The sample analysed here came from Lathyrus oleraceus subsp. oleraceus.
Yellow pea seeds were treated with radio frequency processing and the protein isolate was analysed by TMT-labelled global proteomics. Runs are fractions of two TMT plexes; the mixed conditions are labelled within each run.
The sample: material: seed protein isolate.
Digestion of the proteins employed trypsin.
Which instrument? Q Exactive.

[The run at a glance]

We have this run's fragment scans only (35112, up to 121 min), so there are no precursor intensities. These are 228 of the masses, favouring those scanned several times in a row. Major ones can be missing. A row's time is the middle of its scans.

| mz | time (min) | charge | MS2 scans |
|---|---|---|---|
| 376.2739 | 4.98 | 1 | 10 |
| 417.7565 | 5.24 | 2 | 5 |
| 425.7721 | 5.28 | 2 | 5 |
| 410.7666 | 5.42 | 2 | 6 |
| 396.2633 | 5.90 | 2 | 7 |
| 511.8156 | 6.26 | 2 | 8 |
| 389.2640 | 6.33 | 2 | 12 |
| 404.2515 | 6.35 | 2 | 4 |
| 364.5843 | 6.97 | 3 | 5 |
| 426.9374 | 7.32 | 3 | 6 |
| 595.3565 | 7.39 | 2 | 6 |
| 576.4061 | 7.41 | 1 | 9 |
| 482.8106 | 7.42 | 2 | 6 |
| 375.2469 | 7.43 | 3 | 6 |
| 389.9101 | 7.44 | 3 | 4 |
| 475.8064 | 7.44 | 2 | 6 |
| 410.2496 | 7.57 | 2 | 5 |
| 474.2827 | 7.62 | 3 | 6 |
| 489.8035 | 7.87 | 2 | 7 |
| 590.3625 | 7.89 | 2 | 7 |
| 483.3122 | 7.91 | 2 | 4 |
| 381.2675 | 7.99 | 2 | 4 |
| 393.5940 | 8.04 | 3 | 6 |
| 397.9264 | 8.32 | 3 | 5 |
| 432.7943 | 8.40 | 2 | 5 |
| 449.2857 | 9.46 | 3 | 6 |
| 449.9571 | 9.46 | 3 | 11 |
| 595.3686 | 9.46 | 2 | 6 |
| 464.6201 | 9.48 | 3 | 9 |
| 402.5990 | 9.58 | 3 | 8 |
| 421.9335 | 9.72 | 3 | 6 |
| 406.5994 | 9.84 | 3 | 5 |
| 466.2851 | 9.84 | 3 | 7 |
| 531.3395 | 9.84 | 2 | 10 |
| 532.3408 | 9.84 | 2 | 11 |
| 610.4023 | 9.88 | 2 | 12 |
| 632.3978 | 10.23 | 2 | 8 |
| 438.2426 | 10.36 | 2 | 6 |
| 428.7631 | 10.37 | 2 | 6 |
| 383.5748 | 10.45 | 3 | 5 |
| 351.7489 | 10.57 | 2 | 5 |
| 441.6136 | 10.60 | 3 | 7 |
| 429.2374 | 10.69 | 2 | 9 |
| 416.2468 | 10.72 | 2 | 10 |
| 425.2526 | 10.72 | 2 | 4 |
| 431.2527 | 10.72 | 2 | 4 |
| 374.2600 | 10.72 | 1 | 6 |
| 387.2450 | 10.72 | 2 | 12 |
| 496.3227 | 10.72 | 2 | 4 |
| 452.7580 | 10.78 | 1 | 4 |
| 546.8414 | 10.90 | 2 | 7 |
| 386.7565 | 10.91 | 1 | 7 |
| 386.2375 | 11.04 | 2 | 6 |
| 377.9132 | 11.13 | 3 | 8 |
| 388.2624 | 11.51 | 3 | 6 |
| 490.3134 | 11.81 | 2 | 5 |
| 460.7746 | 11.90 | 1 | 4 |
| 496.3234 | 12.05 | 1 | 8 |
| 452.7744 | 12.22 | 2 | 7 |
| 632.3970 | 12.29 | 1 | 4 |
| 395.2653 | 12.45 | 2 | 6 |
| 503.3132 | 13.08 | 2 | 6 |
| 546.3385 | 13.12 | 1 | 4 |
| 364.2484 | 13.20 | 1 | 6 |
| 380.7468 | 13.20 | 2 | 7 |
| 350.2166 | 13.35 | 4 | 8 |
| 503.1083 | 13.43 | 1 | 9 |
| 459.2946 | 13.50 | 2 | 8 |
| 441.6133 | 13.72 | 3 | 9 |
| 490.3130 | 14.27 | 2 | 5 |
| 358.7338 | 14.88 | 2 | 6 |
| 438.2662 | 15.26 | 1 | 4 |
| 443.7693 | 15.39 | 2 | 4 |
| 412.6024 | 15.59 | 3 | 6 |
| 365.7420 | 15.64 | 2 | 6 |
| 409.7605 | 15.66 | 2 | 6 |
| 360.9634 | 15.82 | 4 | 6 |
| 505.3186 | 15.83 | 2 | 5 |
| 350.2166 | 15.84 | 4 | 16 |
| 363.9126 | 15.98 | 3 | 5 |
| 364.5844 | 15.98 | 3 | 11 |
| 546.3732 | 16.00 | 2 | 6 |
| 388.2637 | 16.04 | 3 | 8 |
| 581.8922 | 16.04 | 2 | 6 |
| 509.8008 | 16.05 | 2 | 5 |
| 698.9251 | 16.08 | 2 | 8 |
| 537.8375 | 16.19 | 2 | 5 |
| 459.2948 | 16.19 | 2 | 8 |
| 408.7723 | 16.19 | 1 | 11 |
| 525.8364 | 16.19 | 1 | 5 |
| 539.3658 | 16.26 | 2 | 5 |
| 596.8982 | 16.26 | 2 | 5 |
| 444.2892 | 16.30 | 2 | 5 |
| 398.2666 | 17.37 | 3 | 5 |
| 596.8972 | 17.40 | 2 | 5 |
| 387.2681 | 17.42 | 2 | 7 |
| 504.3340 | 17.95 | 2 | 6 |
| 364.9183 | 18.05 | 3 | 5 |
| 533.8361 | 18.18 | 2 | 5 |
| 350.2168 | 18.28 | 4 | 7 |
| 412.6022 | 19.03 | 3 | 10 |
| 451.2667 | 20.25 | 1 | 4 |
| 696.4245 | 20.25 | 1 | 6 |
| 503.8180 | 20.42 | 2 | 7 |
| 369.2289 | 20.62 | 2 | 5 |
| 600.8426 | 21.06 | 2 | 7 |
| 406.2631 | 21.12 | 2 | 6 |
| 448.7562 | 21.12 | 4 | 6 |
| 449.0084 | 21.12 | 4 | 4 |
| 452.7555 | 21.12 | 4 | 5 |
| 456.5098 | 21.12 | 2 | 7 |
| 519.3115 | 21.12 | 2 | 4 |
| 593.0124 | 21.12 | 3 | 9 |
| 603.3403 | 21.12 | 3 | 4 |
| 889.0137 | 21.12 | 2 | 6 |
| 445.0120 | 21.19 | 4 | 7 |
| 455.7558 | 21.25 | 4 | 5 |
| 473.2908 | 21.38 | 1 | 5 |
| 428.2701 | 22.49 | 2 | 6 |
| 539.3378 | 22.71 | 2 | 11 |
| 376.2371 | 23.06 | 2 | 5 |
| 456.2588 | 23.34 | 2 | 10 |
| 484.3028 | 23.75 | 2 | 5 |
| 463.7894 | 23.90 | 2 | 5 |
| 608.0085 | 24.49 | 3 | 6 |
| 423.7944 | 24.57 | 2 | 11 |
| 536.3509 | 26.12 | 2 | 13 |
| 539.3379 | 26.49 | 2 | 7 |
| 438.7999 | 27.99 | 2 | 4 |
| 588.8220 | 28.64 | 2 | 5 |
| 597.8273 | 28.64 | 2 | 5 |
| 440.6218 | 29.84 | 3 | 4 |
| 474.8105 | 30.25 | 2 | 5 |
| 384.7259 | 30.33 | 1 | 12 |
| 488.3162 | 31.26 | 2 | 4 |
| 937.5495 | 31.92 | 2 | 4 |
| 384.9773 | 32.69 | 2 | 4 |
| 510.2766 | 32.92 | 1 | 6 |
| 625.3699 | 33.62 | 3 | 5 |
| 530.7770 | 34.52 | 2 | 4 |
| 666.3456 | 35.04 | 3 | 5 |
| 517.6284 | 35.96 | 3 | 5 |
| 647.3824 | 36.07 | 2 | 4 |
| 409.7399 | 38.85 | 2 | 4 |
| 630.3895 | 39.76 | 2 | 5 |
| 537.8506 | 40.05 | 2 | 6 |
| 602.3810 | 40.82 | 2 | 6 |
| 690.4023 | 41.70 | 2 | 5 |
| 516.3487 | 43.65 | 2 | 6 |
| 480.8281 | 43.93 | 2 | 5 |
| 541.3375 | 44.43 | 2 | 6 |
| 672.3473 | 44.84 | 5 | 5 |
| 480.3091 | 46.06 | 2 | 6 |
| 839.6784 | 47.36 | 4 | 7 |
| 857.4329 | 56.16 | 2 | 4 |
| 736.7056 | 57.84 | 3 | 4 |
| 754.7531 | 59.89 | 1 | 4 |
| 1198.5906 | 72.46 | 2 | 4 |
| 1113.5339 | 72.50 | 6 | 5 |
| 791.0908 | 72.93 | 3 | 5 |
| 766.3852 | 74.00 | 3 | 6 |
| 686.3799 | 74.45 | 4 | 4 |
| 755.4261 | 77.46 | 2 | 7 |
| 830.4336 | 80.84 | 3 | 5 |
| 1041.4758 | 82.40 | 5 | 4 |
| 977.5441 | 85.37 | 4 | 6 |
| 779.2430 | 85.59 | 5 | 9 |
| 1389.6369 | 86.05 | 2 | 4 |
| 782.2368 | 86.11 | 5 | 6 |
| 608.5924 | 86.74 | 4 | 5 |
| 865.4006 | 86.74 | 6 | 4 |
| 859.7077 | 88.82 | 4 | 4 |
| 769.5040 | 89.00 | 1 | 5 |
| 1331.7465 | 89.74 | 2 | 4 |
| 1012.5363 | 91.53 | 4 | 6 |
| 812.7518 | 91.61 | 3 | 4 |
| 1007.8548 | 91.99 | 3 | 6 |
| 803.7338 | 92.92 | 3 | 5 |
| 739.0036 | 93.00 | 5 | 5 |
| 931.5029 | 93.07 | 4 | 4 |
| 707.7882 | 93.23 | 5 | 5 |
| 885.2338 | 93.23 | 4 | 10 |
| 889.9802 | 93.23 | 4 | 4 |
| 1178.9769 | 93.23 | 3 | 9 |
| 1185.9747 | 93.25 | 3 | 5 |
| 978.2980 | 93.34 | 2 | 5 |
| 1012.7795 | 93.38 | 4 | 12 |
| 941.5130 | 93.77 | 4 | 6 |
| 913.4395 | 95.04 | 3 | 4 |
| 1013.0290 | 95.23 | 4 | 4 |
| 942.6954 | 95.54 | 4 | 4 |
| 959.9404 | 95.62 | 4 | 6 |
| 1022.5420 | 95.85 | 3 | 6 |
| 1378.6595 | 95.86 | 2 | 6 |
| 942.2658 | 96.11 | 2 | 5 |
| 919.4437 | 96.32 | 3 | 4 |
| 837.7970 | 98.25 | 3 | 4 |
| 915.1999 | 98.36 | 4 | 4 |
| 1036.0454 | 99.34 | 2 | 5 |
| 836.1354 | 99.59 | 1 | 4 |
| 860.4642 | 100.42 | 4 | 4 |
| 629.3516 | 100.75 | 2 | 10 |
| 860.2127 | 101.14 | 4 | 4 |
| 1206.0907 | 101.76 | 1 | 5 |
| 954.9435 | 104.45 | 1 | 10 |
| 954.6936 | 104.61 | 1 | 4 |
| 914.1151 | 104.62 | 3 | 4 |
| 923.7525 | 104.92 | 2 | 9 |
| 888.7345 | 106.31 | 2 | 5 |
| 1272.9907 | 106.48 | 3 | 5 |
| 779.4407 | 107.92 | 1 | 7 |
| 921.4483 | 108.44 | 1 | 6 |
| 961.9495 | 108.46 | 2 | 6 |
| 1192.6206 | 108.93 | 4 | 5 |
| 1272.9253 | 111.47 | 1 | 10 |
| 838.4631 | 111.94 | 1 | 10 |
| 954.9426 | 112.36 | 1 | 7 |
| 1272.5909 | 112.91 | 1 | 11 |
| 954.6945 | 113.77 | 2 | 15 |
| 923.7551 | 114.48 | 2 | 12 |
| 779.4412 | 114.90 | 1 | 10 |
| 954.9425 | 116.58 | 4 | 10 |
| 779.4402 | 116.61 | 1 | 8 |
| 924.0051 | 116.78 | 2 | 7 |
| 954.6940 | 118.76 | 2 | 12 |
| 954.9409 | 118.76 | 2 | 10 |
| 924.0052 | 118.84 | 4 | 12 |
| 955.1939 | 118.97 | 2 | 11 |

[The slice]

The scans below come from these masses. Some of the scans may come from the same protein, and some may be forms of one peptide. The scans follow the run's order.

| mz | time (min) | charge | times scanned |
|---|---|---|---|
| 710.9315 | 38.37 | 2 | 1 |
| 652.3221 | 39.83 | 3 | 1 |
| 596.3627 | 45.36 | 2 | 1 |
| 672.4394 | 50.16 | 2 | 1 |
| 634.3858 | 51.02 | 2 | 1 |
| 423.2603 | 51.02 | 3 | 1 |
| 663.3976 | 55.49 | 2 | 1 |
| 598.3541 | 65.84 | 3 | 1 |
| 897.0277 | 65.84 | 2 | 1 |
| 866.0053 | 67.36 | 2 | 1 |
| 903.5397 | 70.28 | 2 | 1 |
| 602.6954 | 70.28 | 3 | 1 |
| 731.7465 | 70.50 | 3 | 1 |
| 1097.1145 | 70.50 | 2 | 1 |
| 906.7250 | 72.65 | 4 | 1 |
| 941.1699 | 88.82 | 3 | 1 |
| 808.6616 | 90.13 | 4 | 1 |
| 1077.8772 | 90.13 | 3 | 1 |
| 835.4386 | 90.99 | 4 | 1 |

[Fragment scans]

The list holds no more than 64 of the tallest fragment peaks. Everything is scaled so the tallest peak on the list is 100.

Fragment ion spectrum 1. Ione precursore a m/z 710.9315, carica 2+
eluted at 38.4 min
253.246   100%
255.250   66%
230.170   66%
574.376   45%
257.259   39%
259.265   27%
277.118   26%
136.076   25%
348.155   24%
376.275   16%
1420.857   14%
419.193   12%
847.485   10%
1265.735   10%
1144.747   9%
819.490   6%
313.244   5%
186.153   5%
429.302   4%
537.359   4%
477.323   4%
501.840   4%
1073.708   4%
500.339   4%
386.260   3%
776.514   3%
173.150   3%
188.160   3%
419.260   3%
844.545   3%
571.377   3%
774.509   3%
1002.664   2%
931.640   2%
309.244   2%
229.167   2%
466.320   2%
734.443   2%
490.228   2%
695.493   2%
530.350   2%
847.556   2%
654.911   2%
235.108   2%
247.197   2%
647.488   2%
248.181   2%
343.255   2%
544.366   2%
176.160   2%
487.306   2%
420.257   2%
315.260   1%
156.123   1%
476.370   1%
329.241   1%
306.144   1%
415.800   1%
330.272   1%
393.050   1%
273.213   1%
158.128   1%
Fragment assignments: 376.275 y1 | 477.323 y2 | 574.376 y3 | 931.640 y4 | 466.320 y4^2 | 1002.664 y5 | 501.840 y5^2 | 1073.708 y6 | 537.359 y6^2 | 1144.747 y7 | 277.118 b2 | 348.155 b3 | 419.193 b4 | 490.228 b5 | 847.485 b6 | 819.490 a6 | 1420.857 precursor | 306.144 internal YAA | 500.339 internal AAK[TMT6plex] | 571.377 internal AAAK[TMT6plex] | 136.076 Imm-Y | 230.170 tag ion
Likeliest peptide: [Acetyl]-AYAAAK[TMT6plex]PTK[TMT6plex] (0.99)

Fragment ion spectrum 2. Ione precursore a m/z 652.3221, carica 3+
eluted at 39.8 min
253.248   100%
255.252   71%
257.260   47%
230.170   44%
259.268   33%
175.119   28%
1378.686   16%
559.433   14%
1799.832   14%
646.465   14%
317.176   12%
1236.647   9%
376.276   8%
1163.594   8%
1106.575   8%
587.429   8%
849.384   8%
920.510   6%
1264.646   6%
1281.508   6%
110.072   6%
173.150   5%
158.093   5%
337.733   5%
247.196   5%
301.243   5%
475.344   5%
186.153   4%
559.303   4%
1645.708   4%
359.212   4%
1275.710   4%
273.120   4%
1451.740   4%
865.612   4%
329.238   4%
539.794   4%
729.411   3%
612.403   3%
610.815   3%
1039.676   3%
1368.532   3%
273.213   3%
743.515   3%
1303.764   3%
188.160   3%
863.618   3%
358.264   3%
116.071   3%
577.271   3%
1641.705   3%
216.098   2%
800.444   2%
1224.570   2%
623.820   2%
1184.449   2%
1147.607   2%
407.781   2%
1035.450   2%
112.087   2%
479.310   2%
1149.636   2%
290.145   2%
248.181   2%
Fragment assignments: 175.119 y1 | 290.145 y2 | 577.271 y4 | 849.384 y7 | 1035.450 y9 | 1184.449 y10 | 1281.508 y11 | 1368.532 y12 | 587.429 b1 | 337.733 b2^2 | 920.510 b4 | 1106.575 b6 | 1163.594 b7 | 1264.646 b8 | 1378.686 b9 | 158.093 y1-17 | 273.120 y2-17 | 623.820 b8-18^2 | 559.433 a1 | 646.465 a2 | 743.515 a3 | 1236.647 a8 | 112.087 Imm-R-17 | 230.170 tag ion
Likeliest peptide: [+229.1629]-K[+229.1629]SPC[+45.9877]GEGTNTWDR (0.90)

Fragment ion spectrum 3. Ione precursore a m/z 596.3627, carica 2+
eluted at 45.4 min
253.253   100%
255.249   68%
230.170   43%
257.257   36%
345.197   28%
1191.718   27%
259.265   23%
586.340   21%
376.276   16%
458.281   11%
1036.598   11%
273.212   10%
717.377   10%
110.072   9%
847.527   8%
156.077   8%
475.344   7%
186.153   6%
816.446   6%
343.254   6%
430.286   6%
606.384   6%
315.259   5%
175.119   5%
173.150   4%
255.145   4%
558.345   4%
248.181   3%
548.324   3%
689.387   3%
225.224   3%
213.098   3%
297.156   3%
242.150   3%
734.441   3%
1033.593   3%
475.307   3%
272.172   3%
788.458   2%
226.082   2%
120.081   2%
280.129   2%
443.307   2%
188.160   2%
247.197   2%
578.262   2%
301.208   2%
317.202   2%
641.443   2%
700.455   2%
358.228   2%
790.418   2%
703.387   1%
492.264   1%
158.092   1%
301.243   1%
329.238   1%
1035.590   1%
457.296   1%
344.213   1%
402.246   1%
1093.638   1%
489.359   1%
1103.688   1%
Fragment assignments: none
Likeliest peptide: unknown

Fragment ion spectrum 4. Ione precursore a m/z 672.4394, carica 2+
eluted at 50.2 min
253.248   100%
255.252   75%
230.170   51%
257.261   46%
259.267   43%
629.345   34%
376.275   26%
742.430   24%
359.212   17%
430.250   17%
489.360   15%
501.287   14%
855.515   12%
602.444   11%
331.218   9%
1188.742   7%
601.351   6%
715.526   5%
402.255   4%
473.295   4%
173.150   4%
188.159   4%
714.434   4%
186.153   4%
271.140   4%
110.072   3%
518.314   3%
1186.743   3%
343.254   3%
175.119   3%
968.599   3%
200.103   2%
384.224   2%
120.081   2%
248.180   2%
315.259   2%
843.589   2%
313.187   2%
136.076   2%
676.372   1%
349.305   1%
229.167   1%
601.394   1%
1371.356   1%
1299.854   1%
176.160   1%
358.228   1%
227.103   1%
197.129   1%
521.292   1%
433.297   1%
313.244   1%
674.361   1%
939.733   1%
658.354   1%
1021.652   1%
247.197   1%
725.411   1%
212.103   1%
Fragment assignments: 376.275 y1 | 489.360 y2 | 602.444 y3 | 715.526 y4 | 843.589 y5 | 359.212 b1 | 430.250 b2 | 501.287 b3 | 629.345 b4 | 742.430 b5 | 855.515 b6 | 968.599 b7 | 331.218 a1 | 402.255 a2 | 473.295 a3 | 601.351 a4 | 714.434 a5 | 271.140 internal AAQ | 313.187 internal AQI | 384.224 internal AAQI | 230.170 tag ion
Likeliest peptide: [TMT6plex]-EAAQIIIK[TMT6plex] (0.99)

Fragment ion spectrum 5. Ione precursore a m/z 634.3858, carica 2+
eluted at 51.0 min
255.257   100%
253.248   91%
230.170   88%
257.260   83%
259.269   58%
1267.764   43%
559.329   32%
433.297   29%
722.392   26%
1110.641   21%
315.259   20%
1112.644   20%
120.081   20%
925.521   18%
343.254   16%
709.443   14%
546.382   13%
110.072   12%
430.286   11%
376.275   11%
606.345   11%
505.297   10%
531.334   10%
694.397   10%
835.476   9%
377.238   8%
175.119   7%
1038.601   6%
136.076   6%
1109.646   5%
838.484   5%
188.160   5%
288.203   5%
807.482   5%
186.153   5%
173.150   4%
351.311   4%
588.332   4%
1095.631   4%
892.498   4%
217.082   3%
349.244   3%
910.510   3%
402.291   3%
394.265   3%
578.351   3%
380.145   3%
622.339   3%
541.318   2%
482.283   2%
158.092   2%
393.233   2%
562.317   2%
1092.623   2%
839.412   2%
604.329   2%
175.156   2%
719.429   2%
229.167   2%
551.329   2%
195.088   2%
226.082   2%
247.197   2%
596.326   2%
Fragment assignments: 376.275 y1 | 433.297 y2 | 546.382 y3 | 709.443 y4 | 838.484 y5 | 925.521 y6 | 343.254 b1 | 430.286 b2 | 559.329 b3 | 722.392 b4 | 835.476 b5 | 892.498 b6 | 541.318 b3-18 | 315.259 a1 | 402.291 a2 | 531.334 a3 | 694.397 a4 | 807.482 a5 | 1267.764 precursor | 380.145 internal SEY | 136.076 Imm-Y | 230.170 tag ion
Likeliest peptide: [TMT6plex]-LSEYIGK[TMT6plex] (0.99)

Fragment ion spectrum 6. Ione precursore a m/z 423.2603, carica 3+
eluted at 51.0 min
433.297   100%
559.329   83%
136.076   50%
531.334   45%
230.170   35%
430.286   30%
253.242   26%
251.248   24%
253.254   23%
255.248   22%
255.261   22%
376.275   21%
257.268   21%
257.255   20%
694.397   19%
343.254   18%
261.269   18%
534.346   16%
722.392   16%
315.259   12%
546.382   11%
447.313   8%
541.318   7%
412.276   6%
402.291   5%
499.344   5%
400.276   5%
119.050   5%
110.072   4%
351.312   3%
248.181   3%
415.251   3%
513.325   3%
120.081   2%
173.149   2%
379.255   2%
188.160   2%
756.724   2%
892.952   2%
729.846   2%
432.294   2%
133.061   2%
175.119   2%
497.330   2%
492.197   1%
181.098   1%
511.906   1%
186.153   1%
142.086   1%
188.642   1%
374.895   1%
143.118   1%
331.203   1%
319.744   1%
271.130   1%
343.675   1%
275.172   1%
Same neutral mass as scan 5, at another charge and at about the same time. Recurring here: that scan's b1, b2, b3, b4, y1, y2 and y3.
Fragment assignments: 376.275 y1 | 188.642 y1^2 | 433.297 y2 | 546.382 y3 | 343.254 b1 | 430.286 b2 | 559.329 b3 | 722.392 b4 | 412.276 b2-18 | 541.318 b3-18 | 315.259 a1 | 402.291 a2 | 531.334 a3 | 694.397 a4 | 136.076 Imm-Y | 230.170 tag ion
Likeliest peptide: [TMT6plex]-LSEYIGK[TMT6plex] (0.98)

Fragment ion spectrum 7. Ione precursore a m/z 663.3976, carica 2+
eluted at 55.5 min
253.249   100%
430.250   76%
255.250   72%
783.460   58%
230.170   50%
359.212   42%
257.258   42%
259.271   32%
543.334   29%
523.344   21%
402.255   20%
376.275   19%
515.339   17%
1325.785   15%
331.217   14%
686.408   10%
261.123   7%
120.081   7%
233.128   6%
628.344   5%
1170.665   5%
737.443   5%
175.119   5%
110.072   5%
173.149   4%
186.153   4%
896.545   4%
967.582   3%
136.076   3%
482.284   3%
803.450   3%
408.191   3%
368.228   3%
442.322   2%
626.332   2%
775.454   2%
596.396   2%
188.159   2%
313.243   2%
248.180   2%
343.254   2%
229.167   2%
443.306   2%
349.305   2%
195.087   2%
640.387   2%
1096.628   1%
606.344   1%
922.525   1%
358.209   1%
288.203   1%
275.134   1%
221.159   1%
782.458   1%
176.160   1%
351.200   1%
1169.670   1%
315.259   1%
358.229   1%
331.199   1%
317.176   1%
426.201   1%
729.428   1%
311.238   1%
Fragment assignments: 376.275 y1 | 523.344 y2 | 686.408 y3 | 783.460 y4 | 896.545 y5 | 967.582 y6 | 359.212 b1 | 430.250 b2 | 543.334 b3 | 640.387 b4 | 803.450 b5 | 331.217 a1 | 402.255 a2 | 515.339 a3 | 775.454 a5 | 1325.785 precursor | 233.128 internal PY-28 | 261.123 internal PY | 408.191 internal PYF | 120.081 Imm-F | 136.076 Imm-Y | 230.170 tag ion
Likeliest peptide: [TMT6plex]-EAIPYFK[TMT6plex] (0.99)

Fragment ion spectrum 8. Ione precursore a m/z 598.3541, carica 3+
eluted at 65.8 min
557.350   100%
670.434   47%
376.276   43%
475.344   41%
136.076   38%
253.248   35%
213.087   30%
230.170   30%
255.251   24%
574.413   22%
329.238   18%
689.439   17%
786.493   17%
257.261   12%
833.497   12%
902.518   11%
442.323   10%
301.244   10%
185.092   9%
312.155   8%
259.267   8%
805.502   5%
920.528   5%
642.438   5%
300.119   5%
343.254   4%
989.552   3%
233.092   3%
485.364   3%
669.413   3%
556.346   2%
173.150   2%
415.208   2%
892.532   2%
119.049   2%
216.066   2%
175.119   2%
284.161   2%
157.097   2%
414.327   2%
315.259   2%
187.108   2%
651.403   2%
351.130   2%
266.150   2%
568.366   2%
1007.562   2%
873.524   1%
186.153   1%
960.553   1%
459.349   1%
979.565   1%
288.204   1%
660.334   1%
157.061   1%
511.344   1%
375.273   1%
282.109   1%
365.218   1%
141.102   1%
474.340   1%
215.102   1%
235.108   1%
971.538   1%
Fragment assignments: 376.276 y1 | 475.344 y2 | 574.413 y3 | 689.439 y4 | 786.493 y5 | 873.524 y6 | 960.553 y7 | 329.238 b1 | 442.323 b2 | 557.350 b3 | 670.434 b4 | 833.497 b5 | 920.528 b6 | 1007.562 b7 | 902.518 b6-18 | 989.552 b7-18 | 301.244 a1 | 414.327 a2 | 642.438 a4 | 805.502 a5 | 892.532 a6 | 979.565 a7 | 157.097 internal SP-28 | 185.092 internal SP | 187.108 internal DV-28 | 213.087 internal PD | 215.102 internal DV | 282.109 internal SPD-18 | 300.119 internal SPD | 312.155 internal PDV | 136.076 Imm-Y | 230.170 tag ion
Likeliest peptide: [TMT6plex]-VIDLYSSPDVVK[TMT6plex] (0.99)

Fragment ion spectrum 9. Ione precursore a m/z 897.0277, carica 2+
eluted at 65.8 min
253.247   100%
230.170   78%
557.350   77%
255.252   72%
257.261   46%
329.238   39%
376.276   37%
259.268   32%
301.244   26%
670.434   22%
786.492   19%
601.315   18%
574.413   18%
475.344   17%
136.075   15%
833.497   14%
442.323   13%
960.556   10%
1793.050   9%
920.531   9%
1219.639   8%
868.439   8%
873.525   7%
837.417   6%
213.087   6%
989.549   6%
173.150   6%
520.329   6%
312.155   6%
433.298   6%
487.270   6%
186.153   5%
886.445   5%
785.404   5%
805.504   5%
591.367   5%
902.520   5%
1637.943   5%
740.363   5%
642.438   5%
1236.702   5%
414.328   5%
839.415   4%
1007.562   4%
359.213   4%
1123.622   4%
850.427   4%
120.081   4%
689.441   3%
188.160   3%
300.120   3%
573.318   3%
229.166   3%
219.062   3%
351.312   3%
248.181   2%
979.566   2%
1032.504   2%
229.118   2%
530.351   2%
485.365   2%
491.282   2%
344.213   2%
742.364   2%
Same neutral mass as scan 8, at another charge and at about the same time. Shared peaks include scan 8's b7, y1, y2, y3, y4, y5, y6 and y7.
Fragment assignments: 376.276 y1 | 475.344 y2 | 574.413 y3 | 689.441 y4 | 786.492 y5 | 873.525 y6 | 960.556 y7 | 1123.622 y8 | 1236.702 y9 | 329.238 b1 | 442.323 b2 | 557.350 b3 | 670.434 b4 | 833.497 b5 | 920.531 b6 | 1007.562 b7 | 1219.639 b9 | 902.520 b6-18 | 989.549 b7-18 | 301.244 a1 | 414.328 a2 | 642.438 a4 | 805.504 a5 | 979.566 a7 | 1793.050 precursor | 213.087 internal PD | 229.118 internal ID | 300.120 internal SPD | 312.155 internal PDV | 136.075 Imm-Y | 230.170 tag ion
Likeliest peptide: [TMT6plex]-VIDLYSSPDVVK[TMT6plex] (0.99)

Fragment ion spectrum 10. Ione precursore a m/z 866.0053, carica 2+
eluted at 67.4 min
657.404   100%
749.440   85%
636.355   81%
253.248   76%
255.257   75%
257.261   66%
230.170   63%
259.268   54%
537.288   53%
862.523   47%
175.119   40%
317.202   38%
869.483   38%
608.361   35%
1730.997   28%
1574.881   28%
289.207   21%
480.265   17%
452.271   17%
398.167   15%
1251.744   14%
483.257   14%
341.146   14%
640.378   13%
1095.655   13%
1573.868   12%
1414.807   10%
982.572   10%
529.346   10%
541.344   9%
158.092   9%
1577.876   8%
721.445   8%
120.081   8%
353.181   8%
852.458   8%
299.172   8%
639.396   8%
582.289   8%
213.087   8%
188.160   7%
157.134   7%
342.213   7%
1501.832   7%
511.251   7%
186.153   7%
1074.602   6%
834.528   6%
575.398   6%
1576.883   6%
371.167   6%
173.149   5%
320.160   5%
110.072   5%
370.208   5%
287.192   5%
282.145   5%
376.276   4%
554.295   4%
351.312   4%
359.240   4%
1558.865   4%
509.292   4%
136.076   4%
Fragment assignments: 175.119 y1 | 359.240 y3 | 529.346 y5 | 657.404 y6 | 869.483 y8 | 982.572 y9 | 1095.655 y10 | 1251.744 y12 | 1414.807 y13 | 317.202 b1 | 480.265 b2 | 537.288 b3 | 636.355 b4 | 749.440 b5 | 862.523 b6 | 1074.602 b8 | 158.092 y1-17 | 342.213 y3-17 | 640.378 y6-17 | 852.458 y8-17 | 289.207 a1 | 452.271 a2 | 509.292 a3 | 608.361 a4 | 721.445 a5 | 834.528 a6 | 1730.997 precursor | 213.087 internal PD | 299.172 internal QGI | 320.160 internal YGV | 341.146 internal PDQ | 370.208 internal QGIA | 398.167 internal PDQG | 511.251 internal PDQGI | 582.289 internal PDQGIA | 136.076 Imm-Y | 230.170 tag ion
Likeliest peptide: [TMT6plex]-SYGVLIPDQGIALR (0.99)

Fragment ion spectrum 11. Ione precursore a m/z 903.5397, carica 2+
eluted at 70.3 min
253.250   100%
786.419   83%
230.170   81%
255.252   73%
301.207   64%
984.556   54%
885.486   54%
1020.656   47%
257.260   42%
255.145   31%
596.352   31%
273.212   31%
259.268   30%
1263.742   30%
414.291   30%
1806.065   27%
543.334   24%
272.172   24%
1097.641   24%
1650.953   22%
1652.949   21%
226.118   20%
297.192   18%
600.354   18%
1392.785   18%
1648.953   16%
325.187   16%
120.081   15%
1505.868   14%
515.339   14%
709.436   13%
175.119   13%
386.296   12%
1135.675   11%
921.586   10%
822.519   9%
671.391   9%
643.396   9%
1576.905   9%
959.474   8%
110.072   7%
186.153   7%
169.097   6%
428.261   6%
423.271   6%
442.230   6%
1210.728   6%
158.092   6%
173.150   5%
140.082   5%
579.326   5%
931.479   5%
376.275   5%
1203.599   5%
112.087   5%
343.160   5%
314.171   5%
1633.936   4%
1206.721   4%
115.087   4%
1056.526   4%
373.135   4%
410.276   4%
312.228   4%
Fragment assignments: 175.119 y1 | 272.172 y2 | 428.261 y4 | 596.352 y6 | 709.436 y7 | 822.519 y8 | 921.586 y9 | 1020.656 y10 | 1135.675 y11 | 1206.721 y12 | 1263.742 y13 | 1392.785 y14 | 1505.868 y15 | 301.207 b1 | 414.291 b2 | 543.334 b3 | 600.354 b4 | 671.391 b5 | 786.419 b6 | 885.486 b7 | 984.556 b8 | 1097.641 b9 | 1210.728 b10 | 158.092 y1-17 | 255.145 y2-17 | 579.326 y6-17 | 273.212 a1 | 386.296 a2 | 515.339 a3 | 643.396 a5 | 1806.065 precursor | 169.097 internal PA | 226.118 internal PAG | 312.228 internal VVI | 314.171 internal DVV | 325.187 internal PAGV | 343.160 internal GADV | 373.135 internal EGAD | 112.087 Imm-R-17 | 230.170 tag ion
Likeliest peptide: [TMT6plex]-ALEGADVVIIPAGVPR (0.99)

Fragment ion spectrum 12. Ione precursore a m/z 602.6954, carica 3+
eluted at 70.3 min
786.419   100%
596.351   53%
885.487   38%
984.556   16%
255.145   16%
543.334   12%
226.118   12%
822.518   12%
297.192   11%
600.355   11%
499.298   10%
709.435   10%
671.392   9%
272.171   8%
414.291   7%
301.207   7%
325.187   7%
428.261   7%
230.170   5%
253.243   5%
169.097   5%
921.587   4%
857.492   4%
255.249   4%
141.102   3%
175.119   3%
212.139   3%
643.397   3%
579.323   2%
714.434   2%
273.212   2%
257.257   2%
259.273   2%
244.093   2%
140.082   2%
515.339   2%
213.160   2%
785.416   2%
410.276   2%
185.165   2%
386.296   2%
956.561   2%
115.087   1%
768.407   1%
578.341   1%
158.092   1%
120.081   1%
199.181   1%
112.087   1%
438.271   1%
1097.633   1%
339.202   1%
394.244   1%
Same neutral mass as scan 11, at another charge and at about the same time. Shared peaks include scan 11's b9, y1, y2, y4, y6, y7, y8 and y9.
Fragment assignments: 175.119 y1 | 272.171 y2 | 428.261 y4 | 499.298 y5 | 596.351 y6 | 709.435 y7 | 822.518 y8 | 921.587 y9 | 301.207 b1 | 414.291 b2 | 543.334 b3 | 600.355 b4 | 671.392 b5 | 786.419 b6 | 885.487 b7 | 984.556 b8 | 1097.633 b9 | 158.092 y1-17 | 255.145 y2-17 | 579.323 y6-17 | 768.407 b6-18 | 273.212 a1 | 386.296 a2 | 515.339 a3 | 643.397 a5 | 857.492 a7 | 956.561 a8 | 141.102 internal PA-28 | 169.097 internal PA | 185.165 internal VI-28 | 213.160 internal VI | 226.118 internal PAG | 244.093 internal GAD | 325.187 internal PAGV | 339.202 internal IPAG | 112.087 Imm-R-17 | 230.170 tag ion
Likeliest peptide: [TMT6plex]-ALEGADVVIIPAGVPR (0.99)

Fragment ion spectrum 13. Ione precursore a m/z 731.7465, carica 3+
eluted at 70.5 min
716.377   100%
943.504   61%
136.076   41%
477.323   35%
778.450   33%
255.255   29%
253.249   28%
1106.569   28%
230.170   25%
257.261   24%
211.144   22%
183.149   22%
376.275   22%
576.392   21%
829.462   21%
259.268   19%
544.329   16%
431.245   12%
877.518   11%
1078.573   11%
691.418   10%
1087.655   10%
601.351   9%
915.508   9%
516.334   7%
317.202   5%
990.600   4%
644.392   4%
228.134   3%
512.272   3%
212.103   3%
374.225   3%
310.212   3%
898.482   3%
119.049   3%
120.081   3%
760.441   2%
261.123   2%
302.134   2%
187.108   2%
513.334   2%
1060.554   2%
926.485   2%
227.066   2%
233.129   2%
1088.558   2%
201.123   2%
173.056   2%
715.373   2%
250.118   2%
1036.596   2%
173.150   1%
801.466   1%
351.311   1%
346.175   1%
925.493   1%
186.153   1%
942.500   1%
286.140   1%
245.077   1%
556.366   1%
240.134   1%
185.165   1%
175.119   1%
Fragment assignments: 376.275 y1 | 477.323 y2 | 576.392 y3 | 691.418 y4 | 778.450 y5 | 877.518 y6 | 990.600 y7 | 1087.655 y8 | 317.202 b1 | 374.225 b2 | 431.245 b3 | 544.329 b4 | 601.351 b5 | 716.377 b6 | 829.462 b7 | 943.504 b8 | 1106.569 b9 | 760.441 y5-18 | 925.493 b8-18 | 926.485 b8-17 | 1088.558 b9-18 | 516.334 a4 | 801.466 a7 | 915.508 a8 | 1078.573 a9 | 173.056 internal GD | 183.149 internal PL-28 | 187.108 internal VS | 201.123 internal VT | 211.144 internal PL | 228.134 internal LN | 233.129 internal YP-28 | 261.123 internal YP | 286.140 internal LGD | 302.134 internal VSD | 310.212 internal PLV | 512.272 internal PLVSD | 136.076 Imm-Y | 230.170 tag ion
Likeliest peptide: [TMT6plex]-SGGLGDLNYPLVSDVTK[TMT6plex] (0.99)

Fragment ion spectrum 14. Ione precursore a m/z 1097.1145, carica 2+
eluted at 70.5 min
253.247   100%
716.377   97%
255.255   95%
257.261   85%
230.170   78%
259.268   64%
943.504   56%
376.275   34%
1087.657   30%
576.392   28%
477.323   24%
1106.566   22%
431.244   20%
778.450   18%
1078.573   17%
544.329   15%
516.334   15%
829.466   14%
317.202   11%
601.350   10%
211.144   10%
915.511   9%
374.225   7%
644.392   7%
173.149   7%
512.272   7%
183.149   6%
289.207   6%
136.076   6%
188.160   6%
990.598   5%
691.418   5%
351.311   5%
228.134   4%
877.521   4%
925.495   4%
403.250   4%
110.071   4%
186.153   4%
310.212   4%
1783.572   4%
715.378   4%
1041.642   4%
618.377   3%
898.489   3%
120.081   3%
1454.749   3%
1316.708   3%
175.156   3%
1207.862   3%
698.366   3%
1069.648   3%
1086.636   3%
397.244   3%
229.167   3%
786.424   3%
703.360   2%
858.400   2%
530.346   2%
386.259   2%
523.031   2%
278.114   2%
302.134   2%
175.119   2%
Same neutral mass as scan 13, at another charge and at about the same time. Shared peaks include that scan's y1, y2, y3, y4, y5, y6, y7 and y8.
Fragment assignments: 376.275 y1 | 477.323 y2 | 576.392 y3 | 691.418 y4 | 778.450 y5 | 877.521 y6 | 990.598 y7 | 1087.657 y8 | 317.202 b1 | 374.225 b2 | 431.244 b3 | 544.329 b4 | 601.350 b5 | 716.377 b6 | 829.466 b7 | 943.504 b8 | 1106.566 b9 | 1316.708 b11 | 1069.648 y8-18 | 698.366 b6-18 | 925.495 b8-18 | 289.207 a1 | 403.250 a3 | 516.334 a4 | 915.511 a8 | 1078.573 a9 | 183.149 internal PL-28 | 211.144 internal PL | 228.134 internal LN | 278.114 internal NY | 302.134 internal VSD | 310.212 internal PLV | 397.244 internal PLVS | 512.272 internal PLVSD | 136.076 Imm-Y | 230.170 tag ion
Likeliest peptide: [TMT6plex]-SGGLGDLNYPLVSDVTK[TMT6plex] (0.99)

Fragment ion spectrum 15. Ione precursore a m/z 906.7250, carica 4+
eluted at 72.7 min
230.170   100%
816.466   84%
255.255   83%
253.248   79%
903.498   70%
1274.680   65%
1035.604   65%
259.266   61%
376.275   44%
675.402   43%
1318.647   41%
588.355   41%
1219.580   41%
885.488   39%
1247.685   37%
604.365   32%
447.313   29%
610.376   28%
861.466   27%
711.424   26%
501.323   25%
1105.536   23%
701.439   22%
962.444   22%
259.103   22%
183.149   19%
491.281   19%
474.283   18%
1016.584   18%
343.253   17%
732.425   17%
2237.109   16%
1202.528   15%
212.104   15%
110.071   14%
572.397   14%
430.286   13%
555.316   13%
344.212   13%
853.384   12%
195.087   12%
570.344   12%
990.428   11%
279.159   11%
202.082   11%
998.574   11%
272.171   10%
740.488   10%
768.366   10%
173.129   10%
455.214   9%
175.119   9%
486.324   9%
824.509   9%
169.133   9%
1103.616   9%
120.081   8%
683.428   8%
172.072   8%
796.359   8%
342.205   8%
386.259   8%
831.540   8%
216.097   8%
Fragment assignments: 376.275 y1 | 447.313 y2 | 610.376 y3 | 711.424 y4 | 824.509 y5 | 1035.604 y7 | 1247.685 y9 | 2237.109 y18 | 343.253 b1 | 430.286 b2 | 501.323 b3 | 588.355 b4 | 701.439 b5 | 816.466 b6 | 903.498 b7 | 1016.584 b8 | 1103.616 b9 | 1274.680 b11 | 570.344 b4-18 | 683.428 b5-18 | 885.488 b7-18 | 998.574 b8-18 | 172.072 internal NG | 195.087 internal GH | 202.082 internal SN | 212.104 internal PN | 259.103 internal SNG | 455.214 internal PLED | 110.071 Imm-H | 120.081 Imm-F | 230.170 tag ion
Likeliest peptide: [TMT6plex]-LSASLDSISNGIPLEDFGHGHPDPNLTYAK[TMT6plex] (0.99)

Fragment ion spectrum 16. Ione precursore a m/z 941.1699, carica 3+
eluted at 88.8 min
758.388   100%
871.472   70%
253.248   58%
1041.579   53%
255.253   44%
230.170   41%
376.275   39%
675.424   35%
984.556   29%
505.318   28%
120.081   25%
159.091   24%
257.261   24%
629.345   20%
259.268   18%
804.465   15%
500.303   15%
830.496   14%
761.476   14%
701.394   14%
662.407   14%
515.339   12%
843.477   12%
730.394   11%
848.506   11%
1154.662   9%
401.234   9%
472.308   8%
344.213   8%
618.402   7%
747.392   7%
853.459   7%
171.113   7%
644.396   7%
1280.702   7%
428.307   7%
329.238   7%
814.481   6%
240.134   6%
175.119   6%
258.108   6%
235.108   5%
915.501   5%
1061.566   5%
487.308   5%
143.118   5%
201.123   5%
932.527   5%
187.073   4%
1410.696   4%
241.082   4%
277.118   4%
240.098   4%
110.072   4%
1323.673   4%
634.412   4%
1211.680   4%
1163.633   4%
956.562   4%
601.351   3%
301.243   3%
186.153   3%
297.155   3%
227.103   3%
Fragment assignments: 376.275 y1 | 505.318 y2 | 618.402 y3 | 675.424 y4 | 804.465 y5 | 932.527 y6 | 1061.566 y7 | 1323.673 y9 | 1410.696 y10 | 344.213 b1 | 401.234 b2 | 500.303 b3 | 629.345 b4 | 758.388 b5 | 871.472 b6 | 984.556 b7 | 1041.579 b8 | 1154.662 b9 | 1211.680 b10 | 487.308 y2-18 | 915.501 y6-17 | 853.459 b6-18 | 1280.702 b11-18 | 472.308 a3 | 601.351 a4 | 730.394 a5 | 843.477 a6 | 956.562 a7 | 143.118 internal LG-28 | 171.113 internal LG | 187.073 internal EG | 201.123 internal SL | 240.098 internal EQ-18 | 258.108 internal EQ | 277.118 internal FE | 120.081 Imm-F | 230.170 tag ion
Likeliest peptide: [TMT6plex]-NGVEEILGLGSLSDFEQEGLEK[TMT6plex] (0.99)

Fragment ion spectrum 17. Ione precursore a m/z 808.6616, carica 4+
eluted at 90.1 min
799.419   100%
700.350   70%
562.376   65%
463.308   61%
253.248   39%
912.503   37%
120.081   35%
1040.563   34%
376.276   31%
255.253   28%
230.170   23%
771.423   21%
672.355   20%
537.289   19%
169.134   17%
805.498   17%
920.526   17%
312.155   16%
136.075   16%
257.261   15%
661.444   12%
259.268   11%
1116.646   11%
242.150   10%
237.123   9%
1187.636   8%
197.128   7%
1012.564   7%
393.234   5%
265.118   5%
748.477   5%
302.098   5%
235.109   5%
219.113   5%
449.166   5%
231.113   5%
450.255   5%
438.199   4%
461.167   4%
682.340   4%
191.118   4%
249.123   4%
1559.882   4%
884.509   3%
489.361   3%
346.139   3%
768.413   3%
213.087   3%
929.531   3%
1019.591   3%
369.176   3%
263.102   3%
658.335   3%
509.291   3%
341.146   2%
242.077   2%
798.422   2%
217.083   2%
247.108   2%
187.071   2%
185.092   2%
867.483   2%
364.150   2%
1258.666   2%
Fragment assignments: 376.276 y1 | 463.308 y2 | 562.376 y3 | 661.444 y4 | 748.477 y5 | 805.498 y6 | 920.526 y7 | 1019.591 y8 | 1116.646 y9 | 393.234 b1 | 450.255 b2 | 537.289 b3 | 700.350 b4 | 799.419 b5 | 912.503 b6 | 1040.563 b7 | 1187.636 b8 | 1258.666 b9 | 682.340 b4-18 | 509.291 a3 | 672.355 a4 | 771.423 a5 | 884.509 a6 | 1012.564 a7 | 169.134 internal PV-28 | 185.092 internal DP-28 | 187.071 internal AD | 191.118 internal FA-28 | 197.128 internal PV | 213.087 internal DP | 217.083 internal TD | 219.113 internal FA | 231.113 internal FT-18 | 235.109 internal DF-28 | 237.123 internal TY-28 | 242.150 internal LQ | 247.108 internal TY-18 | 249.123 internal FT | 263.102 internal DF | 265.118 internal TY | 302.098 internal ADD | 312.155 internal DPV | 346.139 internal DFT-18 | 364.150 internal DFT | 369.176 internal PVDG | 449.166 internal FADD | 120.081 Imm-F | 136.075 Imm-Y | 230.170 tag ion
Likeliest peptide: [TMT6plex]-YGSYVLQFADDFTYTDPVDGSVVSK[TMT6plex] (0.99)

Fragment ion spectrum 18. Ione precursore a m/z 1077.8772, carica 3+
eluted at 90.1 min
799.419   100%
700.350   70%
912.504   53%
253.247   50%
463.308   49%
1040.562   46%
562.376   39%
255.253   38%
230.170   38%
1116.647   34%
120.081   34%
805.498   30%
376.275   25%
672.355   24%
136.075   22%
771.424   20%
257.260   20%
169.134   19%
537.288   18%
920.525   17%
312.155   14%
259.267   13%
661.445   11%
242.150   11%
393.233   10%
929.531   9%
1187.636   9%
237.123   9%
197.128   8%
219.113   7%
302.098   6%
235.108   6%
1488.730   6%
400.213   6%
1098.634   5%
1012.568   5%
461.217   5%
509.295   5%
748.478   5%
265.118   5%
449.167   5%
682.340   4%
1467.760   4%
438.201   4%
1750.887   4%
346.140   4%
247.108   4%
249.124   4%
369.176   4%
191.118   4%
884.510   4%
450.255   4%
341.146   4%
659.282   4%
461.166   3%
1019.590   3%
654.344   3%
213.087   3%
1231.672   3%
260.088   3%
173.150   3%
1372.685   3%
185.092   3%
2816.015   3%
Same neutral mass as scan 17, at another charge and at about the same time. Shared peaks include scan 17's y2, y3, y4, y5, y6, y7, y8 and y9.
Fragment assignments: 376.275 y1 | 463.308 y2 | 562.376 y3 | 661.445 y4 | 748.478 y5 | 805.498 y6 | 920.525 y7 | 1019.590 y8 | 1116.647 y9 | 1231.672 y10 | 393.233 b1 | 450.255 b2 | 537.288 b3 | 700.350 b4 | 799.419 b5 | 912.504 b6 | 1040.562 b7 | 1187.636 b8 | 1488.730 b11 | 1098.634 y9-18 | 682.340 b4-18 | 509.295 a3 | 672.355 a4 | 771.424 a5 | 884.510 a6 | 1012.568 a7 | 169.134 internal PV-28 | 185.092 internal DP-28 | 191.118 internal FA-28 | 197.128 internal PV | 213.087 internal DP | 219.113 internal FA | 237.123 internal TY-28 | 242.150 internal LQ | 247.108 internal TY-18 | 249.124 internal FT | 260.088 internal DGS | 265.118 internal TY | 302.098 internal ADD | 312.155 internal DPV | 369.176 internal PVDG | 449.167 internal FADD | 120.081 Imm-F | 136.075 Imm-Y | 230.170 tag ion
Likeliest peptide: [TMT6plex]-YGSYVLQFADDFTYTDPVDGSVVSK[TMT6plex] (0.99)

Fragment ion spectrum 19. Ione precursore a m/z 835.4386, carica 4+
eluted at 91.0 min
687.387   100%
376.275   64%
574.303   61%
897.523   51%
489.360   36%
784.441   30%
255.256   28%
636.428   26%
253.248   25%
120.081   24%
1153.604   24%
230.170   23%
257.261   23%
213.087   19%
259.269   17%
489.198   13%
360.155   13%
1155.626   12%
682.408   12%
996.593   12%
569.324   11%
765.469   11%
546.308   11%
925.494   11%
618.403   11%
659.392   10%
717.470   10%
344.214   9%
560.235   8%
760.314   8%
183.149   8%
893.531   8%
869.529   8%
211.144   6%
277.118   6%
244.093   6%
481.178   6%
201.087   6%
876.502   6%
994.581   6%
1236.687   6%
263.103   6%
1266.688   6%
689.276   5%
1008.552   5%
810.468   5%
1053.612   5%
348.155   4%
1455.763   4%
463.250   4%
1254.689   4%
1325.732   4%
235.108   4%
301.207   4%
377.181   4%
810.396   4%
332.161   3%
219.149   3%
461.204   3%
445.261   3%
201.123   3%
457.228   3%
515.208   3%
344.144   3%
Fragment assignments: 376.275 y1 | 489.360 y2 | 636.428 y3 | 765.469 y4 | 893.531 y5 | 1008.552 y6 | 1155.626 y7 | 301.207 b1 | 445.261 b3 | 574.303 b4 | 687.387 b5 | 784.441 b6 | 897.523 b7 | 996.593 b8 | 1053.612 b9 | 1254.689 b11 | 1325.732 b12 | 876.502 y5-17 | 1236.687 b11-18 | 546.308 a4 | 659.392 a5 | 869.529 a7 | 183.149 internal LP-28 | 201.087 internal EA | 211.144 internal LP | 213.087 internal PD | 235.108 internal DF-28 | 244.093 internal DQ | 263.103 internal DF | 277.118 internal FE | 348.155 internal FEA | 360.155 internal PDF | 489.198 internal PDFE | 560.235 internal PDFEA | 689.276 internal PDFEAE | 120.081 Imm-F | 230.170 tag ion
Likeliest peptide: [TMT6plex]-ASGELPLVGNSAPDFEAEAVFDQEFIK[TMT6plex] (0.99)

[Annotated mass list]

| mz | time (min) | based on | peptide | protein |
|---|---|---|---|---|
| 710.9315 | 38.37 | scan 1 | [Acetyl]-AYAAAK[TMT6plex]PTK[TMT6plex] | 40S ribosomal protein S20-2 (A0A9D4WZC0) |
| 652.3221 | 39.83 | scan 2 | [+229.1629]-K[+229.1629]SPC[+45.9877]GEGTNTWDR | 40S ribosomal protein S20-2 (A0A9D4WZC0) |
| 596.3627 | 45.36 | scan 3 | unknown | - |
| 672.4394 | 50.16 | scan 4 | [TMT6plex]-EAAQIIIK[TMT6plex] | PGMP |
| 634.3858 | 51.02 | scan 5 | [TMT6plex]-LSEYIGK[TMT6plex] | thioredoxin-dependent peroxiredoxin (A0A9D4XUG1) |
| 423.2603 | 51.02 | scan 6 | [TMT6plex]-LSEYIGK[TMT6plex] | thioredoxin-dependent peroxiredoxin (A0A9D4XUG1) |
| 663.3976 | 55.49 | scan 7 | [TMT6plex]-EAIPYFK[TMT6plex] | PGMP |
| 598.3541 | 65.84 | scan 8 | [TMT6plex]-VIDLYSSPDVVK[TMT6plex] | 40S ribosomal protein S20-2 (A0A9D4WZC0) |
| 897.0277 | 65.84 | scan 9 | [TMT6plex]-VIDLYSSPDVVK[TMT6plex] | 40S ribosomal protein S20-2 (A0A9D4WZC0) |
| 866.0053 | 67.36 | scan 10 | [TMT6plex]-SYGVLIPDQGIALR | thioredoxin-dependent peroxiredoxin (A0A9D4XUG1) |
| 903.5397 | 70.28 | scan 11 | [TMT6plex]-ALEGADVVIIPAGVPR | Malate dehydrogenase (A0A9D5AQ33) |
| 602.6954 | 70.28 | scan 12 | [TMT6plex]-ALEGADVVIIPAGVPR | Malate dehydrogenase (A0A9D5AQ33) |
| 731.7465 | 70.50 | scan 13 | [TMT6plex]-SGGLGDLNYPLVSDVTK[TMT6plex] | thioredoxin-dependent peroxiredoxin (A0A9D4XUG1) |
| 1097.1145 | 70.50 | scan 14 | [TMT6plex]-SGGLGDLNYPLVSDVTK[TMT6plex] | thioredoxin-dependent peroxiredoxin (A0A9D4XUG1) |
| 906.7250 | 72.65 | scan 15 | [TMT6plex]-LSASLDSISNGIPLEDFGHGHPDPNLTYAK[TMT6plex] | PGMP |
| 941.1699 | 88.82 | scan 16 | [TMT6plex]-NGVEEILGLGSLSDFEQEGLEK[TMT6plex] | Malate dehydrogenase (A0A9D5AQ33) |
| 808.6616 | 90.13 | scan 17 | [TMT6plex]-YGSYVLQFADDFTYTDPVDGSVVSK[TMT6plex] | PGMP |
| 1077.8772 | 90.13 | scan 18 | [TMT6plex]-YGSYVLQFADDFTYTDPVDGSVVSK[TMT6plex] | PGMP |
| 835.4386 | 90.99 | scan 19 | [TMT6plex]-ASGELPLVGNSAPDFEAEAVFDQEFIK[TMT6plex] | thioredoxin-dependent peroxiredoxin (A0A9D4XUG1) |

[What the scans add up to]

- Scans 1, 2, 8 and 9: 3 peptides of 40S ribosomal protein S20-2 (KIW84_056810, A0A9D4WZC0). These scans cover residues 2-10, 70-82 and 91-102 of its 122 residues.
- Scans 4, 7, 15, 17 and 18: 4 peptides of Phosphoglucomutase, chloroplastic (PGMP, Q9SM59). These scans cover residues 136-143, 301-330, 379-385 and 527-551 of its 626 residues.
- Scans 5, 6, 10, 13, 14 and 19: 4 peptides of thioredoxin-dependent peroxiredoxin (KIW84_031243, A0A9D4XUG1). These scans cover residues 66-92, 95-101, 159-175 and 180-193 of its 264 residues.
- Scans 11, 12 and 16: 2 peptides of Malate dehydrogenase (KIW84_044187, A0A9D5AQ33). These scans cover residues 131-146 and 340-361 of its 379 residues.